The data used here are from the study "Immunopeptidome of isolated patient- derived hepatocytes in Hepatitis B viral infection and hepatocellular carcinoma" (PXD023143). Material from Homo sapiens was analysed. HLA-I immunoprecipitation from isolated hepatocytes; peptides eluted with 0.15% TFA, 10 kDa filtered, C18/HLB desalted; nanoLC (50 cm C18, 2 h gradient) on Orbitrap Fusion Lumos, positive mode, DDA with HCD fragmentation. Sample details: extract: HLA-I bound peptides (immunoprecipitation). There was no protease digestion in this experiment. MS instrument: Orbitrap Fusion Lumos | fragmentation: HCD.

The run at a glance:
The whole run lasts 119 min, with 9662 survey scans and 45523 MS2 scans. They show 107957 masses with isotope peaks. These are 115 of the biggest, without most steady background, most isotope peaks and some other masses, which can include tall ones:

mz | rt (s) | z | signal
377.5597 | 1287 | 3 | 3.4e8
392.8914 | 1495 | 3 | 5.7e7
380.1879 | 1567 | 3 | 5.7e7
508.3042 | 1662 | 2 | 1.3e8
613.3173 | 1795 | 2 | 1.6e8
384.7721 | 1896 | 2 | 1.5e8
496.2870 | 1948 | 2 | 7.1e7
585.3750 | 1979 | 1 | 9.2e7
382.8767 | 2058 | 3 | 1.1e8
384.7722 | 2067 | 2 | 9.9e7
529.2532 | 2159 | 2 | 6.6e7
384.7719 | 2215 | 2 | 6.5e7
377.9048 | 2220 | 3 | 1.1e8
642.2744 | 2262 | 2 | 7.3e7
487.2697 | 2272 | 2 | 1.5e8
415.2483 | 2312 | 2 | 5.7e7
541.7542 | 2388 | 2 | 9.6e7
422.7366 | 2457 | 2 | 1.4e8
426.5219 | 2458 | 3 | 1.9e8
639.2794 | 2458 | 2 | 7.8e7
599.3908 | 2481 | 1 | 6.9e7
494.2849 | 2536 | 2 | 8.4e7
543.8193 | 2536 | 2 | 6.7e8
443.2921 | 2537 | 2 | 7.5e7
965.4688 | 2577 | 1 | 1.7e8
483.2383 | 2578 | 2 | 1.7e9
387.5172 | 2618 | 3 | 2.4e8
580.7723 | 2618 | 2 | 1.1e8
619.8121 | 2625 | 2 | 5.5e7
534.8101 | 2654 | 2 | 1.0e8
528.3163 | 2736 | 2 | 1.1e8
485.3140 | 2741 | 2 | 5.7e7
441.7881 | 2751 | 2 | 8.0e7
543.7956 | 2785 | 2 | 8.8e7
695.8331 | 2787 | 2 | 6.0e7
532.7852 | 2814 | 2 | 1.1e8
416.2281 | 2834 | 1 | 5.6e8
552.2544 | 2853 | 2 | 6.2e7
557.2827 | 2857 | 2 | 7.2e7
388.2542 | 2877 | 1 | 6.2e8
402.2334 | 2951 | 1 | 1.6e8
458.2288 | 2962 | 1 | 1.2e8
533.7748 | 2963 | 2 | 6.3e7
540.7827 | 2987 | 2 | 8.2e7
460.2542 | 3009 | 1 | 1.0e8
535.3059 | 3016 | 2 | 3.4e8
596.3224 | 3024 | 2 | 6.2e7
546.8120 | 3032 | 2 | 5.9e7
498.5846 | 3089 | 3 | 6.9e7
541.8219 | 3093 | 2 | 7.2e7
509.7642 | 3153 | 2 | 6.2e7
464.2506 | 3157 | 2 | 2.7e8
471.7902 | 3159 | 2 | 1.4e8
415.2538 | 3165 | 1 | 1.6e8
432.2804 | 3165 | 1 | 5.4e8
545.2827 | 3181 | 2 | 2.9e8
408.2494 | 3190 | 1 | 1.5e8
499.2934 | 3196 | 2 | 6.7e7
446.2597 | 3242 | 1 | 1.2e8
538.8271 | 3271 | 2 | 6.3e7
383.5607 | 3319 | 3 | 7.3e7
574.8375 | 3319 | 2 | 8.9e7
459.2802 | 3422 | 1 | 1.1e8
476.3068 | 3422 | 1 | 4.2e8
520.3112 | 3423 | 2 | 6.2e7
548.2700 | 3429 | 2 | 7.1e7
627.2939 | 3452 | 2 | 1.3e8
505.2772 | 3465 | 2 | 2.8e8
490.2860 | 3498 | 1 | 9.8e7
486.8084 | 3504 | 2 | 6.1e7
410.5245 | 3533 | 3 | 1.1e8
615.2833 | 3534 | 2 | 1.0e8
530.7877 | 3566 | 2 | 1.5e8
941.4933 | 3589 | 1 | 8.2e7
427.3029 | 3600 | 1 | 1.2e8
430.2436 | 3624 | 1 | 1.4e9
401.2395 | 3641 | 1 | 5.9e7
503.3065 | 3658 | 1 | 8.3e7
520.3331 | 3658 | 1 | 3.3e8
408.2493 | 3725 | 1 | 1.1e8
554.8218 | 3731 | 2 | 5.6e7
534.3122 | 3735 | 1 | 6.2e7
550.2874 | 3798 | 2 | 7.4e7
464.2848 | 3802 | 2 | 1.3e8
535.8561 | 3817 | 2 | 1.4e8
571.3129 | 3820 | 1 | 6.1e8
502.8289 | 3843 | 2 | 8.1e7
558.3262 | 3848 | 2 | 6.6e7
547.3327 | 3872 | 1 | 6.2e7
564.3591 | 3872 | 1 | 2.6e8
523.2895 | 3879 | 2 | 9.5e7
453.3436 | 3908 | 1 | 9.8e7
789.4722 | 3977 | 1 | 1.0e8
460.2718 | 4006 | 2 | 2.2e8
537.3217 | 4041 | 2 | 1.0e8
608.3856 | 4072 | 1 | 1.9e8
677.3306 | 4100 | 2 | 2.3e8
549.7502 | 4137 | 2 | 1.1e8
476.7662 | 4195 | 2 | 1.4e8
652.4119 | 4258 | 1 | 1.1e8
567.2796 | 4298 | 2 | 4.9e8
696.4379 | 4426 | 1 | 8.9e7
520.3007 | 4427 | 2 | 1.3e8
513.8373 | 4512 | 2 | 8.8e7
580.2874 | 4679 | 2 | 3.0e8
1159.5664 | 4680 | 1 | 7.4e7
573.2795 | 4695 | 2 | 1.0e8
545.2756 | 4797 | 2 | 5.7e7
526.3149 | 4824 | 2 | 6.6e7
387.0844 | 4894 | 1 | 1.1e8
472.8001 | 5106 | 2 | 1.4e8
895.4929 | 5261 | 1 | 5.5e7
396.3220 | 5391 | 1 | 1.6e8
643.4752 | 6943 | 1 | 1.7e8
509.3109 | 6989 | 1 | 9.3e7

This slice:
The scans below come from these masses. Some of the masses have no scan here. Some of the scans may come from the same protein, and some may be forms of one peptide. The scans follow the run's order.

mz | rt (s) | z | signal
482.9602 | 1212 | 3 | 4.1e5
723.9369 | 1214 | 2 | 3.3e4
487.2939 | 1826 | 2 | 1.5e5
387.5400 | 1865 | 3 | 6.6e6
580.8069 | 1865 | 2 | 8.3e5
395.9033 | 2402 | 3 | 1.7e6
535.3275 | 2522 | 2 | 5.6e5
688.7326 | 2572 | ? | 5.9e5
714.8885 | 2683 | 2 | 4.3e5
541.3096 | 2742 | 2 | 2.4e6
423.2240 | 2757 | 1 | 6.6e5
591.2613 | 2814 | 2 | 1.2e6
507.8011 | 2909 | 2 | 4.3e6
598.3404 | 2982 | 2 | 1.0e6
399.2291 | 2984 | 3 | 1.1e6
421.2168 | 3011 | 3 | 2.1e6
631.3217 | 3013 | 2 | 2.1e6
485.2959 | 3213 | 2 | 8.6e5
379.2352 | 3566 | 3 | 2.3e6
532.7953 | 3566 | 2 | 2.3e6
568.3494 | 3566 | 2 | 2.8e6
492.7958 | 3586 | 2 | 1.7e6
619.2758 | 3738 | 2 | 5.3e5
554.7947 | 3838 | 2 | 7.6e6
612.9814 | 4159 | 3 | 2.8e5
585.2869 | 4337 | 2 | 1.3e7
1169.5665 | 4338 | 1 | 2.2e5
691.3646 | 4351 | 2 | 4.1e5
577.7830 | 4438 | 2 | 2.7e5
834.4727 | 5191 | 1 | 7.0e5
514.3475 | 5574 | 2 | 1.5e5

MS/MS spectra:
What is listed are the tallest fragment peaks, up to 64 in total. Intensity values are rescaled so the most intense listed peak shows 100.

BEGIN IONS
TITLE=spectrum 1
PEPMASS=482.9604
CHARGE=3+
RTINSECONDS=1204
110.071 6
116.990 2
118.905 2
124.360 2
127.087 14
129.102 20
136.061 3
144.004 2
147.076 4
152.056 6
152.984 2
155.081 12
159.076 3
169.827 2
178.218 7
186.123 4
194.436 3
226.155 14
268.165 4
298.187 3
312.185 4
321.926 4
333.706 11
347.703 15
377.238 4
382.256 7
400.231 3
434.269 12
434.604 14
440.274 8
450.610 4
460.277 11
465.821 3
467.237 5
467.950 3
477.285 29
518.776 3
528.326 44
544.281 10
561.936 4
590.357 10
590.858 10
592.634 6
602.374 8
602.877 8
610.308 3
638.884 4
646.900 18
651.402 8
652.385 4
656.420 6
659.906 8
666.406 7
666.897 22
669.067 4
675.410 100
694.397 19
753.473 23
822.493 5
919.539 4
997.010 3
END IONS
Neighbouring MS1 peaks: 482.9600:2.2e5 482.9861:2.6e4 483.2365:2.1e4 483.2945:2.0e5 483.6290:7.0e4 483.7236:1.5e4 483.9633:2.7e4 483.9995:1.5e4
Matched peaks: y1 (147.076), y4 (528.326), y5 (656.420), y6 (753.473), y6++ (377.238), y10++ (590.357), y11++ (646.900), y12++ (675.410), y12+++ (450.610), b2 (155.081), b3 (268.165), b6++ (312.185), b7 (694.397), b7++ (347.703), b9 (919.539), b9++ (460.277), y12-NH3++ (666.897), a2 (127.087), a7 (666.406), p-NH3+++ (477.285), internal-PK (226.155), internal-KPR (382.256), y10++ M+1 (590.858)
Leading candidate: PGLARQAPKPRKQ, 99%

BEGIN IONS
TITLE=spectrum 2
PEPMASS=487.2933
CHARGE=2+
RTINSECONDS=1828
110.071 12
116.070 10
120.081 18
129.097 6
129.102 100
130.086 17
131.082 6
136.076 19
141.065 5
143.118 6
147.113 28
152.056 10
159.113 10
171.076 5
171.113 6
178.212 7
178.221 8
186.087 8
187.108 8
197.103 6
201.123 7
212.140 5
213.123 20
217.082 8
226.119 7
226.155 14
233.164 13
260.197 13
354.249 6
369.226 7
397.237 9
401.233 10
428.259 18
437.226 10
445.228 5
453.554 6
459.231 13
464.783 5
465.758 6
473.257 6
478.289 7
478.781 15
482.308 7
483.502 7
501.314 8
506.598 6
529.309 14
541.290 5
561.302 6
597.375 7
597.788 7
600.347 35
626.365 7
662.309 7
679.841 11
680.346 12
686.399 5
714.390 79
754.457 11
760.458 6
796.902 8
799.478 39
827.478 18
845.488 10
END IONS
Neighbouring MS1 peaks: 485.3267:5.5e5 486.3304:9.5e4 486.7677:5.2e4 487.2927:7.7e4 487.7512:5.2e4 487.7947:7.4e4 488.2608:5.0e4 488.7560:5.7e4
Matched peaks: y1 (147.113), y2 (260.197), y7 (760.458), b5 (529.309), b6 (600.347), b7 (714.390), b8 (827.478), y1-H2O (129.102), y1-NH3 (130.086), b2-NH3 (197.103), a5 (501.314), a7 (686.399), a8 (799.478), p-H2O++ (478.289), p-NH3++ (478.781)
Leading candidate: GRTTIANLK, 90%

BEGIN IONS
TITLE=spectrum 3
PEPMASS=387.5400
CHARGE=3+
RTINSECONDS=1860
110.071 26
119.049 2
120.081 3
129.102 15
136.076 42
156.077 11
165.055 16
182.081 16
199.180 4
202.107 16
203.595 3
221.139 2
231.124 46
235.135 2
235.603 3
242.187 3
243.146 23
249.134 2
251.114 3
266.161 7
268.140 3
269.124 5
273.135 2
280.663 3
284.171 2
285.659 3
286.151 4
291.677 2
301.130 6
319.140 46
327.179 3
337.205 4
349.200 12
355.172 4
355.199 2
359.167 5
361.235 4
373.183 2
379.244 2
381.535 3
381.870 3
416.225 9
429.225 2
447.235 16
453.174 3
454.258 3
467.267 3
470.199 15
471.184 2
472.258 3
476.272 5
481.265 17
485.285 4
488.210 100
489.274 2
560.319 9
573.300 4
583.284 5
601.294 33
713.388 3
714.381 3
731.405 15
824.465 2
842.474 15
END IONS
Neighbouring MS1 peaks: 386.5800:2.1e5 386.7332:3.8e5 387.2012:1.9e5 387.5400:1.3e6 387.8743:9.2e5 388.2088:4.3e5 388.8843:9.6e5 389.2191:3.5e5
Matched peaks: y1 (182.081), y2 (319.140), y3 (447.235), y4 (560.319), y4++ (280.663), y5++ (337.205), b2 (286.151), b3 (373.183), b4 (488.210), b5 (601.294), b6 (714.381), b7 (842.474), y2-H2O (301.130), y7-H2O++ (429.225), b2-H2O (268.140), b2-NH3 (269.124), b3-H2O (355.172), b4-H2O (470.199), b4-NH3 (471.184), b4-H2O++ (235.603), b5-H2O (583.284), b7-H2O (824.465), b8-H2O++ (481.265), a5 (573.300), p-H2O+++ (381.535), internal-IK (242.187), internal-KH (266.161), internal-RSD (359.167), internal-IKH (379.244), imm H (110.071), imm Y (136.076), p-H2O+++ M+1 (381.870)
Leading candidate: ERSDLIKHY, 99%

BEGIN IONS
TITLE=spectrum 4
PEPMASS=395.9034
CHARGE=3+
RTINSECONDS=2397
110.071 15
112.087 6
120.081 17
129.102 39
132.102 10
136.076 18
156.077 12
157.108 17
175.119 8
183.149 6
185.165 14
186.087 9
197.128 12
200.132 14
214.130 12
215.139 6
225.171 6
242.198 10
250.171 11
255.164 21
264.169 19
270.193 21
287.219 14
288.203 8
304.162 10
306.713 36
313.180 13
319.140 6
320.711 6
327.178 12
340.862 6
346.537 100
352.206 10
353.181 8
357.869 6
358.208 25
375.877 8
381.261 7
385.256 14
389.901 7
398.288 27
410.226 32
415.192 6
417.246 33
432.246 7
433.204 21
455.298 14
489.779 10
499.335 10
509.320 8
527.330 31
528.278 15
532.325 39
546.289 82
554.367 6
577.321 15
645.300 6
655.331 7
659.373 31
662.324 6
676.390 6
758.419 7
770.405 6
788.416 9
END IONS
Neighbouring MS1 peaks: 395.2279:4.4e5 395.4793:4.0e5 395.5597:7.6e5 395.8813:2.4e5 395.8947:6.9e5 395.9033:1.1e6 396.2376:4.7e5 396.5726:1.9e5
Matched peaks: y1 (132.102), y2 (288.203), y3 (417.246), y4 (546.289), y5 (659.373), y6 (788.416), b2 (270.193), b3 (398.288), b4 (527.330), b4++ (264.169), b5++ (320.711), y4-H2O (528.278), y6-H2O (770.405), b3-NH3 (381.261), b4-H2O (509.320), b4-H2O++ (255.164), a2 (242.198), a4 (499.335), p-H2O+++ (389.901), internal-EER (415.192), imm R-NH3 (112.087)
Leading candidate: RLKEIEERL, 50%; or RIKELEERI, 50%
The sequence fits with Ile and with Leu.

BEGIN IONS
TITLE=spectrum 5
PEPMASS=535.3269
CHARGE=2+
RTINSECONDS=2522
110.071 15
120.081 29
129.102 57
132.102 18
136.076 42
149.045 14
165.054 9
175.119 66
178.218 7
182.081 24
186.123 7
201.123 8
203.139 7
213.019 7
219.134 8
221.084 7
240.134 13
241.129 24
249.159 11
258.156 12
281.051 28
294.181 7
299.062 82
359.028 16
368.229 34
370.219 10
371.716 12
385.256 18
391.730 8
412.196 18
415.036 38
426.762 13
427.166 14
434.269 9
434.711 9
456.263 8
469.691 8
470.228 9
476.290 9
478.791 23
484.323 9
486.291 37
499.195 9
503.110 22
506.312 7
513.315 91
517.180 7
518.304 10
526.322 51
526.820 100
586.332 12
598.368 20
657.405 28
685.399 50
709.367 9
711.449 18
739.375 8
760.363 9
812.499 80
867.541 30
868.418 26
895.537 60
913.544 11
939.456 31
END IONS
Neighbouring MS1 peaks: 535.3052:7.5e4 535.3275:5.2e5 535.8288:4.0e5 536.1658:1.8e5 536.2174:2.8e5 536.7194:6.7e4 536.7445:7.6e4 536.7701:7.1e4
Matched peaks: y1 (175.119), y3 (385.256), y4 (484.323), y5 (598.368), y6 (711.449), y7 (812.499), b2 (258.156), b5 (586.332), b6 (685.399), b7++ (391.730), b8 (895.537), y3-NH3 (368.229), y8-NH3++ (476.290), b2-NH3 (241.129), a6 (657.405), a8 (867.541), p-H2O++ (526.322)
Leading candidate: TRTINVPLR, 99%

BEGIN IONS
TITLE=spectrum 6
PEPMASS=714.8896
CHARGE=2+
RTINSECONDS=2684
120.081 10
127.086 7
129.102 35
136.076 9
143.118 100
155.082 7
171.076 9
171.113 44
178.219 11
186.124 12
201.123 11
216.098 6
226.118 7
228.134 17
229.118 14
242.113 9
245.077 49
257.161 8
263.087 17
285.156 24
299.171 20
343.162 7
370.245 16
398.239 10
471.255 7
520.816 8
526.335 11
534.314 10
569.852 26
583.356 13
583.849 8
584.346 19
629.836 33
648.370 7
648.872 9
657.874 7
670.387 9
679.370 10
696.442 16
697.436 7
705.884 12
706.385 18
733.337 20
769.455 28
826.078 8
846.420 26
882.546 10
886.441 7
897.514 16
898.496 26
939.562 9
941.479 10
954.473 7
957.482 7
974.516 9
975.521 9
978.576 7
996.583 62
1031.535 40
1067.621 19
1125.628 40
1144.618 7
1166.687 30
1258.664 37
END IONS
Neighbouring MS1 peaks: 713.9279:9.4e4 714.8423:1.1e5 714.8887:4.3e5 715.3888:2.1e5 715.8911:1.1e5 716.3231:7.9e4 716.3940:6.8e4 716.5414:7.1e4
Matched peaks: y2 (263.087), y7 (733.337), y8 (846.420), y9 (974.516), y10 (1031.535), y11 (1144.618), y13 (1258.664), y13++ (629.836), y14++ (679.370), b2 (171.113), b3 (228.134), b4 (285.156), b5 (398.239), b7 (583.356), b8 (696.442), b11 (996.583), b12 (1067.621), b12++ (534.314), b13 (1166.687), b13++ (583.849), b14++ (648.370), y2-H2O (245.077), y9-NH3 (957.482), b11-H2O (978.576), a2 (143.118), a4 (257.161), a5 (370.245), p-H2O++ (705.884), internal-GK (186.124), internal-VE-CO (201.123), internal-VE (229.118), b14++ M+1 (648.872), p-H2O++ M+1 (706.385), y9 M+1 (975.521)
Leading candidate: AVGGLGKLGKDAVED, 99%

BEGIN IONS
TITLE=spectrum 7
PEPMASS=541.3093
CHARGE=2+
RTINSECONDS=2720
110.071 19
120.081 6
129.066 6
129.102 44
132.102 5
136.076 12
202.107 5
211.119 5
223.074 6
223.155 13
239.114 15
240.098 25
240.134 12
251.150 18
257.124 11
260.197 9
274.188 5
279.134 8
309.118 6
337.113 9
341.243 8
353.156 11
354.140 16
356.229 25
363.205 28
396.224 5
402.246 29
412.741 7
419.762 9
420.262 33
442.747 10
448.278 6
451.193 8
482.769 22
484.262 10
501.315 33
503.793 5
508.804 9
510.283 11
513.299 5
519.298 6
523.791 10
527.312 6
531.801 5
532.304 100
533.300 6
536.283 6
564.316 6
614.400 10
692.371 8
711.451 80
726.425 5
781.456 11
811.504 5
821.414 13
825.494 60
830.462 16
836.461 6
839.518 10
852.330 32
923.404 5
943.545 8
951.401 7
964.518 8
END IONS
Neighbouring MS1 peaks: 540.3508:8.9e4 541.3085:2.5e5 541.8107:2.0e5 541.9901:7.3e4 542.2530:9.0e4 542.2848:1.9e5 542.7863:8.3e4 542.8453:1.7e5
Matched peaks: y2 (274.188), y3 (402.246), y4 (501.315), y5 (614.400), y6 (711.451), y6++ (356.229), y7 (825.494), b2 (257.124), b8++ (482.769), b2-H2O (239.114), b2-NH3 (240.098), b3-H2O (353.156), b3-NH3 (354.140), b4-NH3 (451.193), p-H2O++ (532.304)
Leading candidate: QQNPLVQRV, 99%

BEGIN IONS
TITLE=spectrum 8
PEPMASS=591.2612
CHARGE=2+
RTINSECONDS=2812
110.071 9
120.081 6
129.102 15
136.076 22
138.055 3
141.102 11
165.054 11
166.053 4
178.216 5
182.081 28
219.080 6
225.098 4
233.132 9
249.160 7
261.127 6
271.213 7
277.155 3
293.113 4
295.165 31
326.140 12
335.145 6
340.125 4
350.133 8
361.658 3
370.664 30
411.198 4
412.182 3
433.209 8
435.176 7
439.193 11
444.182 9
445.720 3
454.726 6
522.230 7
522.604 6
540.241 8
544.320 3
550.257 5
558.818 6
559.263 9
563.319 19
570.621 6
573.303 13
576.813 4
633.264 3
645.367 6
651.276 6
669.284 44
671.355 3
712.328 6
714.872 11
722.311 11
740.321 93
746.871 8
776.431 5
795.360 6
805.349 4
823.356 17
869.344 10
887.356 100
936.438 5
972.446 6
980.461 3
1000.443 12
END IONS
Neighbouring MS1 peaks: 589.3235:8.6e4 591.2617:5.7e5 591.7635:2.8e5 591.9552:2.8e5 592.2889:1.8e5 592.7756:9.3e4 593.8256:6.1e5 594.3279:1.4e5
Matched peaks: y1 (182.081), y2 (295.165), b2 (225.098), b3 (340.125), b4 (439.193), b5 (540.241), b6 (669.284), b6++ (335.145), b7 (740.321), b7++ (370.664), b8 (887.356), b8++ (444.182), b9 (1000.443), y2-H2O (277.155), y9-CH4SO (980.461), b5-H2O (522.230), b6-H2O (651.276), b6-H2O++ (326.140), b7-H2O (722.311), b7-H2O++ (361.658), b8-CH4SO (823.356), b8-H2O (869.344), b8-H2O++ (435.176), b9-CH4SO (936.438), a4 (411.198), a7 (712.328), a9 (972.446), p-CH4SO++ (559.263), internal-AM(ox) (219.080), internal-M(ox)L-CO (233.132), internal-M(ox)L (261.127), imm H (110.071), imm Y (136.076)
Leading candidate: HSDVTEAM(ox)LY, 99%

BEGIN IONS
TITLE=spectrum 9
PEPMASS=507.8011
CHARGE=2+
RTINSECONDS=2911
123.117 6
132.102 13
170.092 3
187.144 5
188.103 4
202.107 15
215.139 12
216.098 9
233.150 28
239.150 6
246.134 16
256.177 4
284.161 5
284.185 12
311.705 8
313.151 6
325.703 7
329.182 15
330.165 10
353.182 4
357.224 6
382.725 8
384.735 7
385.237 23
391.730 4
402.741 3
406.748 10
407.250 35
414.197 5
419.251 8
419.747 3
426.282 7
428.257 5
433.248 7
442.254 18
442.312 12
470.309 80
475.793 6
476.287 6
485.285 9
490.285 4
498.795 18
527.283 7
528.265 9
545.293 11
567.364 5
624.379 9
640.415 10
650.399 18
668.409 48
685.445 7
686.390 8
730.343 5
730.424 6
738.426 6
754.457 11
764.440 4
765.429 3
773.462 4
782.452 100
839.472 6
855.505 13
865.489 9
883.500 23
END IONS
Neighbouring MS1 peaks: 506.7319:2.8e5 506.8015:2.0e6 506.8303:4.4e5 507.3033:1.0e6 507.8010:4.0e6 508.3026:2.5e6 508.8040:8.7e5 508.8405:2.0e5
Matched peaks: y1 (132.102), y2 (233.150), y5 (545.293), b2 (256.177), b3 (357.224), b4 (470.309), b5 (567.364), b5++ (284.185), b6 (668.409), b7 (782.452), b7++ (391.730), b8 (883.500), b8++ (442.254), y2-H2O (215.139), y3-H2O (329.182), y3-NH3 (330.165), y5-H2O (527.283), y5-NH3 (528.265), b2-NH3 (239.150), b6-H2O (650.399), b6-H2O++ (325.703), b7-H2O (764.440), b7-NH3 (765.429), b7-H2O++ (382.725), b8-H2O (865.489), b8-H2O++ (433.248), a4 (442.312), a6 (640.415), a7 (754.457), a8 (855.505), p-H2O++ (498.795), internal-TN-CO (188.103), internal-TN (216.098), internal-PTN (313.151), internal-PTNT (414.197)
Leading candidate: VRTLPTNTL, 99%

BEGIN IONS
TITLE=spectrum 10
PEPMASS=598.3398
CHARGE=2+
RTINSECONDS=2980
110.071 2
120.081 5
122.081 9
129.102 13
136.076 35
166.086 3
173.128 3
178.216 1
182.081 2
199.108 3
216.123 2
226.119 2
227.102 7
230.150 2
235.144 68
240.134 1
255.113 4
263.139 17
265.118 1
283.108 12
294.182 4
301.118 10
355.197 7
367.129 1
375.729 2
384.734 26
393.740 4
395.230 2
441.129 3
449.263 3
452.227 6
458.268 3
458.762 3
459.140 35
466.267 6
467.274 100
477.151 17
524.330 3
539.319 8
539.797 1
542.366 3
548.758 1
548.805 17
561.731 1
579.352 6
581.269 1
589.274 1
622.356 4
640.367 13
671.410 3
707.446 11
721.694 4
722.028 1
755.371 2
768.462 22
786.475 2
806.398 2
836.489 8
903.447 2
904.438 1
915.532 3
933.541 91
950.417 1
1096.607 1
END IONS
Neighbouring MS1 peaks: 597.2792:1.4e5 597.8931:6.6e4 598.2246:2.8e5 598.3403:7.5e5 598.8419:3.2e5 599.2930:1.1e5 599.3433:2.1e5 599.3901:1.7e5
Matched peaks: y1 (166.086), y2 (294.182), y3 (395.230), y4 (466.267), y5 (579.352), y6 (707.446), y7 (836.489), y8 (933.541), y8++ (467.274), y9 (1096.607), y9++ (548.805), b2 (263.139), y8-H2O (915.532), y8-H2O++ (458.268), y8-NH3++ (458.762), y9-H2O++ (539.797), a2 (235.144), internal-PE-CO (199.108), internal-PE (227.102), internal-TK (230.150), internal-PEK (355.197), internal-PEKLA (539.319), internal-PEKLAT (640.367), imm F (120.081), imm Y (136.076)
Leading candidate: VYPEKLATKF, 99%

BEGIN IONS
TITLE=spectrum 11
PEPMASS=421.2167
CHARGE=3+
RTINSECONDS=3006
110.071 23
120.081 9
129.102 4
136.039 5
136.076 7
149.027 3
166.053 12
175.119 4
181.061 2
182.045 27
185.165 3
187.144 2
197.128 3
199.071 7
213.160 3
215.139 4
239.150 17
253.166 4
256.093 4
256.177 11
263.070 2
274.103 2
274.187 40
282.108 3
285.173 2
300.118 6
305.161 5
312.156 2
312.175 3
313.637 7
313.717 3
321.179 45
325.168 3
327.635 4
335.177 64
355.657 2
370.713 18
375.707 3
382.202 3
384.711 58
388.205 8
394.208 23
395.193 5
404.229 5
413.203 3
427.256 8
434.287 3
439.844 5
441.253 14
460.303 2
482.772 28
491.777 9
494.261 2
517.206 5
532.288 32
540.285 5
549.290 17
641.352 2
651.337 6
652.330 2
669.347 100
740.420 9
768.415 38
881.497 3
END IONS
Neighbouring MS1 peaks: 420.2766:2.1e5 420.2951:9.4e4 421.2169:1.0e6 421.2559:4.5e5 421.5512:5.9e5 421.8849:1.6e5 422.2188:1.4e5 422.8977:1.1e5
Matched peaks: y1 (166.053), b4 (532.288), b5 (669.347), b5++ (335.177), b6 (768.415), b6++ (384.711), b7 (881.497), b7++ (441.253), b8++ (491.777), y2-NH3 (263.070), b2-NH3 (253.166), b5-H2O (651.337), b6-H2O++ (375.707), b8-H2O++ (482.772), b9-NH3++ (540.285), a5 (641.352), a6 (740.420), internal-VI-CO (185.165), internal-IT-CO (187.144), internal-IT-H2O (197.128), internal-VI (213.160), internal-IT (215.139), imm H (110.071), imm F (120.081)
Leading candidate: IRFDHVITNM(ox), 99%

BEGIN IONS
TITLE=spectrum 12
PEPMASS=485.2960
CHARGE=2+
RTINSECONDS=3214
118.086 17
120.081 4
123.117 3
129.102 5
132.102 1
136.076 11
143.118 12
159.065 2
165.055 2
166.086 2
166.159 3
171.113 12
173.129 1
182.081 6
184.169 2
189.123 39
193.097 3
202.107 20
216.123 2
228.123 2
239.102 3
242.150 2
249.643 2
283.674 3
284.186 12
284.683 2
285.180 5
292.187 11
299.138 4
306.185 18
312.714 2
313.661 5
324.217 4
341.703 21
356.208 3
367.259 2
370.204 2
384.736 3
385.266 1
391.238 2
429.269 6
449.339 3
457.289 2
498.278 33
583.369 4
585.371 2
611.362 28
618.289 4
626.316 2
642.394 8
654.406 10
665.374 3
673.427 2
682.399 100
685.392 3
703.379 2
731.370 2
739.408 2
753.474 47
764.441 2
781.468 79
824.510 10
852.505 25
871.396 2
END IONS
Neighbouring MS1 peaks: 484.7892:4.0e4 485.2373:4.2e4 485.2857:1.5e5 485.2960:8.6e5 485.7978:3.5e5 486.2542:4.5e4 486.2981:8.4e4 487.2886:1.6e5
Matched peaks: y1 (118.086), y2 (189.123), b4 (498.278), b4++ (249.643), b5 (611.362), b5++ (306.185), b6 (682.399), b6++ (341.703), b7 (781.468), b7++ (391.238), b8 (852.505), y2-H2O (171.113), b6-NH3 (665.374), b7-NH3 (764.441), a5 (583.369), a6 (654.406), a7 (753.474), a8 (824.510), internal-AVA (242.150)
Leading candidate: RINNIAVAV, 99%

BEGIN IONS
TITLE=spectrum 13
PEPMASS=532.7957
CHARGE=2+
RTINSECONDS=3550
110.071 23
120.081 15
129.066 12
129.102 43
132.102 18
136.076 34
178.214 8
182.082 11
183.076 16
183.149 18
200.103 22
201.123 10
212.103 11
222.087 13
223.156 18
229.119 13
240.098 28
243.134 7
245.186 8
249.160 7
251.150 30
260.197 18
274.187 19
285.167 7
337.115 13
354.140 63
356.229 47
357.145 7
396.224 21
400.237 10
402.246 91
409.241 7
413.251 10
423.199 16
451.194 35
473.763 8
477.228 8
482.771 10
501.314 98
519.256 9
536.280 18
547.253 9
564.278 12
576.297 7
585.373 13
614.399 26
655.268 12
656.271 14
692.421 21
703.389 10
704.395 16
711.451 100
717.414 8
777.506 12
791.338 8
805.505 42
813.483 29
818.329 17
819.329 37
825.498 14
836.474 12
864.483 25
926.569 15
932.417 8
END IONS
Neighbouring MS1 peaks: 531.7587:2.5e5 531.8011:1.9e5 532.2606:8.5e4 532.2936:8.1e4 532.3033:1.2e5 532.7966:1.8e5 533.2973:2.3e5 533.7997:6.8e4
Against scan 7, the neutral mass is about 17.03 Da lighter. Shared peaks include that scan's y2, y3, y4, y5, y6, y6++ and y7. Shifted by that mass: scan 7's b2 to 240.098.
Matched peaks: y2 (274.187), y3 (402.246), y4 (501.314), y5 (614.399), y6 (711.451), y6++ (356.229), y7 (825.498), y7++ (413.251), b2 (240.098), b3 (354.140), b4 (451.194), b5 (564.278), b2-H2O (222.087), b3-NH3 (337.115), b5-NH3 (547.253), a2 (212.103), a4 (423.199), a5 (536.280), internal-QR (285.167)
Leading candidate: (pyro)-QQNPLVQRV, 99%

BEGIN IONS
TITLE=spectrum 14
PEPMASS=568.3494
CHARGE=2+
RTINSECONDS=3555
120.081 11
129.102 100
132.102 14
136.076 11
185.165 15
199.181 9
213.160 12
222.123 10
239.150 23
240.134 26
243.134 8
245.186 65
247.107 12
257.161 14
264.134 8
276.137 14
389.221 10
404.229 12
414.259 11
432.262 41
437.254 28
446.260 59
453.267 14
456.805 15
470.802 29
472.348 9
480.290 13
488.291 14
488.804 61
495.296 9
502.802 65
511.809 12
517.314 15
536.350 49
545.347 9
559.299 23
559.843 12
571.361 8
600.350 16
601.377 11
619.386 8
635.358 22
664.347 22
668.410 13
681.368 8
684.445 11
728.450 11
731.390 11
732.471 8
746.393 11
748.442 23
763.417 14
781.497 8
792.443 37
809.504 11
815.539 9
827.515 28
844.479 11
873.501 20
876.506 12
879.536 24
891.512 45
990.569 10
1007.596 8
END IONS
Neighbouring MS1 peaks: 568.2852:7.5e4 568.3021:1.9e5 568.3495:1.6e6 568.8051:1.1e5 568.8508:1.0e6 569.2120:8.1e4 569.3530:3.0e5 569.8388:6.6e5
Matched peaks: y1 (132.102), y2 (245.186), y4 (472.348), y5 (619.386), y6 (732.471), y7 (879.536), y8 (1007.596), b2 (257.161), b3 (404.229), b4 (517.314), b5 (664.347), b6 (792.443), b7 (891.512), b7++ (446.260), b8++ (502.802), y7-CH4SO (815.539), y8-NH3 (990.569), b2-H2O (239.150), b2-NH3 (240.134), b5-CH4SO (600.350), b6-CH4SO (728.450), b7-CH4SO (827.515), b7-H2O (873.501), b7-H2O++ (437.254), p-CH4SO++ (536.350), internal-VL-CO (185.165), internal-VL (213.160), internal-M(ox)K (276.137), internal-QFL (389.221), internal-LM(ox)KV (488.291), imm F (120.081)
Leading candidate: KQFLM(ox)KVLI, 99%

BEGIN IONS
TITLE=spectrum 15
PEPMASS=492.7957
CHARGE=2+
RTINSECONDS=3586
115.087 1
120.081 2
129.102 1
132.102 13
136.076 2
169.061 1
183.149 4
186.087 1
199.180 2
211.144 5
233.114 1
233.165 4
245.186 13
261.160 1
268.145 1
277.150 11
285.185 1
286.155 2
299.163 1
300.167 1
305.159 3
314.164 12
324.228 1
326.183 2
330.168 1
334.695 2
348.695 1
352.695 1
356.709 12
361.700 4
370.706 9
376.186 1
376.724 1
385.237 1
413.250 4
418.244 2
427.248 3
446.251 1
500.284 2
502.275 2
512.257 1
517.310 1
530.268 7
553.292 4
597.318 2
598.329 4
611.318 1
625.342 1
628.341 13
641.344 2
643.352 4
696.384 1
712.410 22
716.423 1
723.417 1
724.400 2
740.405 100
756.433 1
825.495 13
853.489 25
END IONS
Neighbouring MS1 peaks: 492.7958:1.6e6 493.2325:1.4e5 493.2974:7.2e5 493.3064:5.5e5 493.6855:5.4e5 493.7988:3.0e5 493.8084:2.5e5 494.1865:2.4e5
Matched peaks: y1 (132.102), y2 (245.186), b2 (186.087), b5 (530.268), b6++ (314.164), b7 (740.405), b7++ (370.706), b8 (853.489), b8++ (427.248), b2-NH3 (169.061), b5-H2O (512.257), b6-H2O++ (305.159), b7-H2O++ (361.700), b8-H2O++ (418.244), a5 (502.275), a7 (712.410), a8 (825.495), internal-PL-CO (183.149), internal-PL (211.144), internal-PLI (324.228)
Leading candidate: GQRSTPLII, 99%

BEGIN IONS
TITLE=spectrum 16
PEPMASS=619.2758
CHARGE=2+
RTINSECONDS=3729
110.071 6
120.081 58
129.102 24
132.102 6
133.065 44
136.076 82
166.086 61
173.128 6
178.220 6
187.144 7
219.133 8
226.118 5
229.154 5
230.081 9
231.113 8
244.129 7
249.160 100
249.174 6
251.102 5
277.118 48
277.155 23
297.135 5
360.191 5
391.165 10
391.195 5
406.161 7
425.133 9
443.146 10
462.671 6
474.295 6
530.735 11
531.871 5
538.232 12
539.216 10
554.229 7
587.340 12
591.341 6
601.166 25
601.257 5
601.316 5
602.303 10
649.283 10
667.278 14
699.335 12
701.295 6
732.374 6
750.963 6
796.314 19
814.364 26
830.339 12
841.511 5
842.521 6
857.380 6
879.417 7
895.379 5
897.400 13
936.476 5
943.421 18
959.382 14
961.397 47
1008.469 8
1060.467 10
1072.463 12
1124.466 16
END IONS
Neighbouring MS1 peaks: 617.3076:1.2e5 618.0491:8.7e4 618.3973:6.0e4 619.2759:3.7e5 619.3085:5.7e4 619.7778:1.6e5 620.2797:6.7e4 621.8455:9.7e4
Matched peaks: y1 (166.086), y5 (699.335), y7 (961.397), y8 (1124.466), b2 (277.155), b4 (539.216), b7 (943.421), b8 (1072.463), y2-H2O (277.118), y3-H2O (406.161), y7-CH4SO (897.400), y8-CH4SO (1060.467), b3-CH4SO (360.191), b8-CH4SO (1008.469), a2 (249.160), internal-DK (244.129), internal-M(ox)DK (391.165), internal-DKF (391.195), internal-M(ox)DKF (538.232), internal-YM(ox)DK (554.229), imm F (120.081), imm Y (136.076)
Leading candidate: LYM(ox)DKFEEF, 99%

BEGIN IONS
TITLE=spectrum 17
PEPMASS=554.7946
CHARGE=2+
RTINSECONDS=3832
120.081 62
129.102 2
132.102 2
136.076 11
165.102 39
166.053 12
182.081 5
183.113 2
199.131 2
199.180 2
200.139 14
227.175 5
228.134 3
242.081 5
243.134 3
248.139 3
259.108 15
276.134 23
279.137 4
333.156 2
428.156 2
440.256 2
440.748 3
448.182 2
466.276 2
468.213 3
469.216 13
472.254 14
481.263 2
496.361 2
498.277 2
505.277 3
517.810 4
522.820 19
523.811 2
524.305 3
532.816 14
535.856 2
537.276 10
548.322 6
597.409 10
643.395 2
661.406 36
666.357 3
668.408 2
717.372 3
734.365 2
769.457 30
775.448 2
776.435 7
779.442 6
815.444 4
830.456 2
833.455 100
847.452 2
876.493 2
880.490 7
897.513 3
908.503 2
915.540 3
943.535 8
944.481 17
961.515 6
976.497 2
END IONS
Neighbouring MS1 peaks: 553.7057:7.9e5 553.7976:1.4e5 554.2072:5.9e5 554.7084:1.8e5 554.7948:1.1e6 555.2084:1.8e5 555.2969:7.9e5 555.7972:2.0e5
Matched peaks: y1 (166.053), y2 (279.137), y4 (548.322), y5 (661.406), y6 (776.435), y7 (833.455), y8 (961.515), y8++ (481.263), b2 (276.134), b3 (333.156), b4 (448.182), b6 (717.372), b7 (830.456), b8 (943.535), y5-CH4SO (597.409), y7-CH4SO (769.457), y7-H2O (815.444), y8-CH4SO (897.513), y8-NH3 (944.481), y8-H2O++ (472.254), b2-NH3 (259.108), a2 (248.139), a8 (915.540), internal-LL-CO (199.180), internal-LL (227.175), internal-IRLL (496.361), imm F (120.081)
Leading candidate: FQGDIRLLM(ox), 99%

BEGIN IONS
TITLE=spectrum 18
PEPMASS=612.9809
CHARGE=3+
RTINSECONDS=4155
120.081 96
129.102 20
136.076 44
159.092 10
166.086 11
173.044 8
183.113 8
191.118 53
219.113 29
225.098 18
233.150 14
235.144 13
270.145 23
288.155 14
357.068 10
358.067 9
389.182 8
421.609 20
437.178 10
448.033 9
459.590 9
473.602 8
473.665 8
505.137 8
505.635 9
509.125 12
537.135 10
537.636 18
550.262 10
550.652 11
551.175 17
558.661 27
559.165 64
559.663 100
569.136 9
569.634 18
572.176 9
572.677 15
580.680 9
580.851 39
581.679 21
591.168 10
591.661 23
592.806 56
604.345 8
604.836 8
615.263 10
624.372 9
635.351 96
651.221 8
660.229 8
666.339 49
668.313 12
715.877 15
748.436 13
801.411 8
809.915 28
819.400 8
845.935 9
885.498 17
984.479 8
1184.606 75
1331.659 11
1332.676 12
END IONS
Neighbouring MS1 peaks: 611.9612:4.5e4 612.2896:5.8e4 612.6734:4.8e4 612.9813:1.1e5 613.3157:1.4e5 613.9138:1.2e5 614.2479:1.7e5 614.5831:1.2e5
Matched peaks: y5 (635.351), y6 (748.436), y7 (885.498), y10 (1184.606), y10++ (592.806), y11++ (666.339), y12++ (715.877), y14++ (809.915), b2 (219.113), b4-H2O (389.182), b8-H2O (819.400), a2 (191.118), internal-STV-H2O (270.145), internal-STV (288.155), internal-PSDH (437.178), internal-PSDHI (550.262), imm F (120.081), imm Y (136.076)
Leading candidate: FASTVFPSDHIPSRYL, 90%

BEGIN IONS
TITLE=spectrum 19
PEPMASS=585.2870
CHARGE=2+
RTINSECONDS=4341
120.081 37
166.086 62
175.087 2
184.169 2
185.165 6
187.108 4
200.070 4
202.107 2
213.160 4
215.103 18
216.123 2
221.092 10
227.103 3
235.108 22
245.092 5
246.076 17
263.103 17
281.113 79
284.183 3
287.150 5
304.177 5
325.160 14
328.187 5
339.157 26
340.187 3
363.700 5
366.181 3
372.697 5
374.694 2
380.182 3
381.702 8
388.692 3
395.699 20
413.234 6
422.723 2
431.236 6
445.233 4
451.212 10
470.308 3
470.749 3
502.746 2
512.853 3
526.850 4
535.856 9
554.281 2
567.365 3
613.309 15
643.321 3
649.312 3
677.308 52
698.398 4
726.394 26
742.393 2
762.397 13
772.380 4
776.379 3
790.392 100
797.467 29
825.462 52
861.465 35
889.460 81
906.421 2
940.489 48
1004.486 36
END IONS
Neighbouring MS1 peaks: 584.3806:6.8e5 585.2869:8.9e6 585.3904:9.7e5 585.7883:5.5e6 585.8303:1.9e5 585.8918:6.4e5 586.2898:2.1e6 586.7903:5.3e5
Matched peaks: y1 (166.086), y2 (281.113), y3 (380.182), b2 (304.177), b3 (451.212), b5 (677.308), b5++ (339.157), b6 (790.392), b6++ (395.699), b7 (889.460), b7++ (445.233), b8 (1004.486), b8++ (502.746), y2-H2O (263.103), b2-NH3 (287.150), b5-CH4SO (613.309), b6-CH4SO (726.394), b6-H2O (772.380), b7-CH4SO (825.462), b8-CH4SO (940.489), a5 (649.312), a6 (762.397), a7 (861.465), internal-LV-CO (185.165), internal-VD-CO (187.108), internal-LV (213.160), internal-VD (215.103), internal-PE (227.103), internal-LVD (328.187), internal-PEL (340.187), internal-PELVD (554.281), imm F (120.081)
Leading candidate: FRM(ox)PELVDF, 99%

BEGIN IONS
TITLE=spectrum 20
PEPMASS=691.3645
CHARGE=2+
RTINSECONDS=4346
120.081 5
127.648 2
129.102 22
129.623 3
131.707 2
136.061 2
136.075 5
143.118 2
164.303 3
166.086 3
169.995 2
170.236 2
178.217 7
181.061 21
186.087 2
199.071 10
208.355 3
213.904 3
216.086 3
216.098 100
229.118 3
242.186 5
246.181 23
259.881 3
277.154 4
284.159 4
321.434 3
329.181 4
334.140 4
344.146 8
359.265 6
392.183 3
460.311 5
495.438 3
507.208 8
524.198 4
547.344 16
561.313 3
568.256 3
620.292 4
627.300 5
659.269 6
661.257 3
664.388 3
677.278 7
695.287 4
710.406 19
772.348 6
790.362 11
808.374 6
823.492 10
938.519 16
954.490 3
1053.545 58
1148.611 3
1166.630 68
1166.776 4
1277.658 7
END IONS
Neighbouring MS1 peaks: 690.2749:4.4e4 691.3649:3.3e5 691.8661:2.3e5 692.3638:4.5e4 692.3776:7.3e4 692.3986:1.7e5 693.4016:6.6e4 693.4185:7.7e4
Matched peaks: y2 (246.181), y3 (359.265), y4 (460.311), y5 (547.344), y6 (710.406), y7 (823.492), y8 (938.519), y9 (1053.545), y10 (1166.630), b2 (216.098), b3 (329.181), y10-H2O (1148.611), y11-NH3 (1277.658), b2-NH3 (199.071), internal-ID (229.118), internal-IK (242.186), internal-LY (277.154), internal-IDD (344.146), internal-DLY (392.183), internal-DDLY (507.208), imm Y (136.075)
Leading candidate: SQIDDLYSTIKV, 99%

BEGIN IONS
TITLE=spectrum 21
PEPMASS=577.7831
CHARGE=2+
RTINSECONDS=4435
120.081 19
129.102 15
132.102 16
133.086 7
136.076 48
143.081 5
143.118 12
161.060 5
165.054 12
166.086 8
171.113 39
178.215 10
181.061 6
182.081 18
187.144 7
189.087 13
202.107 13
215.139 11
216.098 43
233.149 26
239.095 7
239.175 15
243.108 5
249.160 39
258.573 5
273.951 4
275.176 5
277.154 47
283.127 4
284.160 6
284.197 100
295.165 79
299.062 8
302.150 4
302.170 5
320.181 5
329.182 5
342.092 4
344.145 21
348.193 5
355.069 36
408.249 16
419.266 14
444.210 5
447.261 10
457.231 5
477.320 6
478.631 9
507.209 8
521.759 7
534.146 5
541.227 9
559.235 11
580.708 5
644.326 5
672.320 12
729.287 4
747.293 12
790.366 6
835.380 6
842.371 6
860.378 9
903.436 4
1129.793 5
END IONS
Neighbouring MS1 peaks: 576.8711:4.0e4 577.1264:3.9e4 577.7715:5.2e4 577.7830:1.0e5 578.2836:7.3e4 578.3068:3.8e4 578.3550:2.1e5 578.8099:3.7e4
Against scan 20, the neutral mass is about 227.16 Da lighter. Recurring here: scan 20's b2 and b3. Shifted by that mass: scan 20's y3 to 132.102 (y1 here), y4 to 233.149 (y2 here), y5 to 320.181 (y3 here).
Matched peaks: y1 (132.102), y2 (233.149), y3 (320.181), b2 (216.098), b3 (329.182), b4 (444.210), b5 (559.235), b6 (672.320), b7 (835.380), y2-H2O (215.139), y3-H2O (302.170), b5-H2O (541.227), a6 (644.326), internal-IDD (344.145), internal-IDDL (457.231), internal-DDLY (507.209), imm Y (136.076)
Leading candidate: SQIDDLYSTI, 99%

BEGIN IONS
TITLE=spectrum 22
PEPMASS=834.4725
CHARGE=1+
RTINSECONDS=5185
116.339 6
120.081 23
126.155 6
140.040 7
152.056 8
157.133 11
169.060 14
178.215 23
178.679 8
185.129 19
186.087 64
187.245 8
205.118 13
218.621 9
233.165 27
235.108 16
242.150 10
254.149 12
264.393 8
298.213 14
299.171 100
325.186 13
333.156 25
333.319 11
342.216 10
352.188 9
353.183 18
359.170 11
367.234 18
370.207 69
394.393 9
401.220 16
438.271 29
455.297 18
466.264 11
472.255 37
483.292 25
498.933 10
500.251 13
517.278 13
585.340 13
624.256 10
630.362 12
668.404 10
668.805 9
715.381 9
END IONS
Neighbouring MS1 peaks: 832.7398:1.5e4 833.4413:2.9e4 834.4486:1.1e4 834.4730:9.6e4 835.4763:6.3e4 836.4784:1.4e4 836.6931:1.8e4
Matched peaks: y2 (205.118), y3 (352.188), b2 (186.087), b3 (299.171), b4 (370.207), b5 (483.292), b6 (630.362), b4-NH3 (353.183), b5-NH3 (466.264), a5 (455.297), internal-LA-CO (157.133), internal-LA (185.129), internal-FS (235.108), internal-QL (242.150), internal-LAL (298.213), imm F (120.081)
Leading candidate: GQLALFSV, 85%; or another sequence or form, 15%

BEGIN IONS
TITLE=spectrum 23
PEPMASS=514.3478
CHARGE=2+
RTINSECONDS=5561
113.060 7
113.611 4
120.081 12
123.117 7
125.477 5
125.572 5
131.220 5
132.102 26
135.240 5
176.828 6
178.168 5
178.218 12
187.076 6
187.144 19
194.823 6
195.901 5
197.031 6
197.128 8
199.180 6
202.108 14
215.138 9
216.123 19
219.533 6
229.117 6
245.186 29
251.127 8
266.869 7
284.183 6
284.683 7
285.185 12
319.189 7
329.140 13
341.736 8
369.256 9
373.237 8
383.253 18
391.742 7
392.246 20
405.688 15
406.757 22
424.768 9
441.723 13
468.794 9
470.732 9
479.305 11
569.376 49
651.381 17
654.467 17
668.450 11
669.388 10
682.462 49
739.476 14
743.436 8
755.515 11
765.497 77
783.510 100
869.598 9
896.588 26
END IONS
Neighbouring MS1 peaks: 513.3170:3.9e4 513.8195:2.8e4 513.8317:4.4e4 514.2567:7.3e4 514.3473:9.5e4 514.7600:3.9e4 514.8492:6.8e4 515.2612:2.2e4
Matched peaks: y1 (132.102), y2 (245.186), b3 (369.256), b5 (569.376), b6 (682.462), b6++ (341.736), b7 (783.510), b8 (896.588), b7-H2O (765.497), b7-H2O++ (383.253), a6 (654.467), a7 (755.515), internal-IT-CO (187.144), internal-IT-H2O (197.128), internal-IT (215.138)
Leading candidate: RLVSLITLL, 98%

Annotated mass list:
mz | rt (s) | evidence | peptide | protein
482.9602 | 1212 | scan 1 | PGLARQAPKPRKQ | DCD, a contaminant
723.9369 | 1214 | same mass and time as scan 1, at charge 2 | PGLARQAPKPRKQ | DCD, a contaminant
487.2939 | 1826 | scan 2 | GRTTIANLK | TMEM63B
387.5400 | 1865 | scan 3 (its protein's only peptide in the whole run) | ERSDLIKHY | ZNF436 (rests on one peptide)
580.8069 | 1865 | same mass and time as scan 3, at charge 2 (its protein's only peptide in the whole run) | ERSDLIKHY | ZNF436 (rests on one peptide)
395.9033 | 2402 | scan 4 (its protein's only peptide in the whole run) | RLKEIEERL (I or L uncertain) | DDHD1 (or a close relative) (rests on one peptide)
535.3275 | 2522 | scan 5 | TRTINVPLR | C1QB
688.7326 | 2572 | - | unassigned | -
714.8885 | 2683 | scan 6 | AVGGLGKLGKDAVED | DCD, a contaminant
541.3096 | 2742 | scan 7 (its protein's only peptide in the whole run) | QQNPLVQRV | PPP3R1 (rests on one peptide)
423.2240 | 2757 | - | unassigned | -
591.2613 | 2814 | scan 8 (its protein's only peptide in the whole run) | HSDVTEAM(ox)LY | PABPC4 (rests on one peptide)
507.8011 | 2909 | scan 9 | VRTLPTNTL | ACSL1
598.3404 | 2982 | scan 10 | VYPEKLATKF | ECPAS
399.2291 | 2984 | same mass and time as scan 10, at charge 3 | VYPEKLATKF | ECPAS
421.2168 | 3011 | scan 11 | IRFDHVITNM(ox) | C1QB
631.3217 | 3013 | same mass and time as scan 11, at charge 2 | IRFDHVITNM(ox) | C1QB
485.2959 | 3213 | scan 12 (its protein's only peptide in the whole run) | RINNIAVAV | GPR180 (rests on one peptide)
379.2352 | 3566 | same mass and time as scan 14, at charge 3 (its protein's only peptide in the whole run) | KQFLM(ox)KVLI | PPP2R5A (rests on one peptide)
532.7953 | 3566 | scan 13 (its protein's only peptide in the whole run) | (pyro)-QQNPLVQRV | PPP3R1 (rests on one peptide)
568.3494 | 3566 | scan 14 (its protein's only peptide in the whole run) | KQFLM(ox)KVLI | PPP2R5A (rests on one peptide)
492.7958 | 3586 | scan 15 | GQRSTPLII | FEM1B
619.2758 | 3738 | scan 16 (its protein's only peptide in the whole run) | LYM(ox)DKFEEF | TXLNG (rests on one peptide)
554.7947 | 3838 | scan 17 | FQGDIRLLM(ox) | ACSL1
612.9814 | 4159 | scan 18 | FASTVFPSDHIPSRYL | ECPAS
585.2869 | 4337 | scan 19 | FRM(ox)PELVDF | ACSL1
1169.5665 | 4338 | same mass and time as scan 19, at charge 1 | FRM(ox)PELVDF | ACSL1
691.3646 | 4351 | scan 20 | SQIDDLYSTIKV | ACSL1
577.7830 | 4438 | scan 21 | SQIDDLYSTI | ACSL1
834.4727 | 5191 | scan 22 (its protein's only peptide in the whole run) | GQLALFSV | ATIC (rests on one peptide)
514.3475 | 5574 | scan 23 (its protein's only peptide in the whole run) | RLVSLITLL | SNX14 (rests on one peptide)

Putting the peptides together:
- Scans 1 and 6: 2 peptides of Dermcidin (DCD, P81605), a common contaminant. These scans cover residues 49-61 and 76-90 of its 110 residues.
- Scans 5 and 11: 2 peptides of Complement C1q subcomponent subunit B (C1QB, P02746). These scans cover residues 127-135 and 140-149 of its 253 residues.
- Scans 9, 17, 19, 20 and 21: 5 peptides of Long-chain-fatty-acid--CoA ligase 1 (ACSL1, P33121). These scans cover residues 10-18, 22-30, 344-352 and 687-698 of its 698 residues.
- Scans 10 and 18: 2 peptides of Proteasome adapter and scaffold protein ECM29 (ECPAS, Q5VYK3). These scans cover residues 503-518 and 682-691 of its 1845 residues.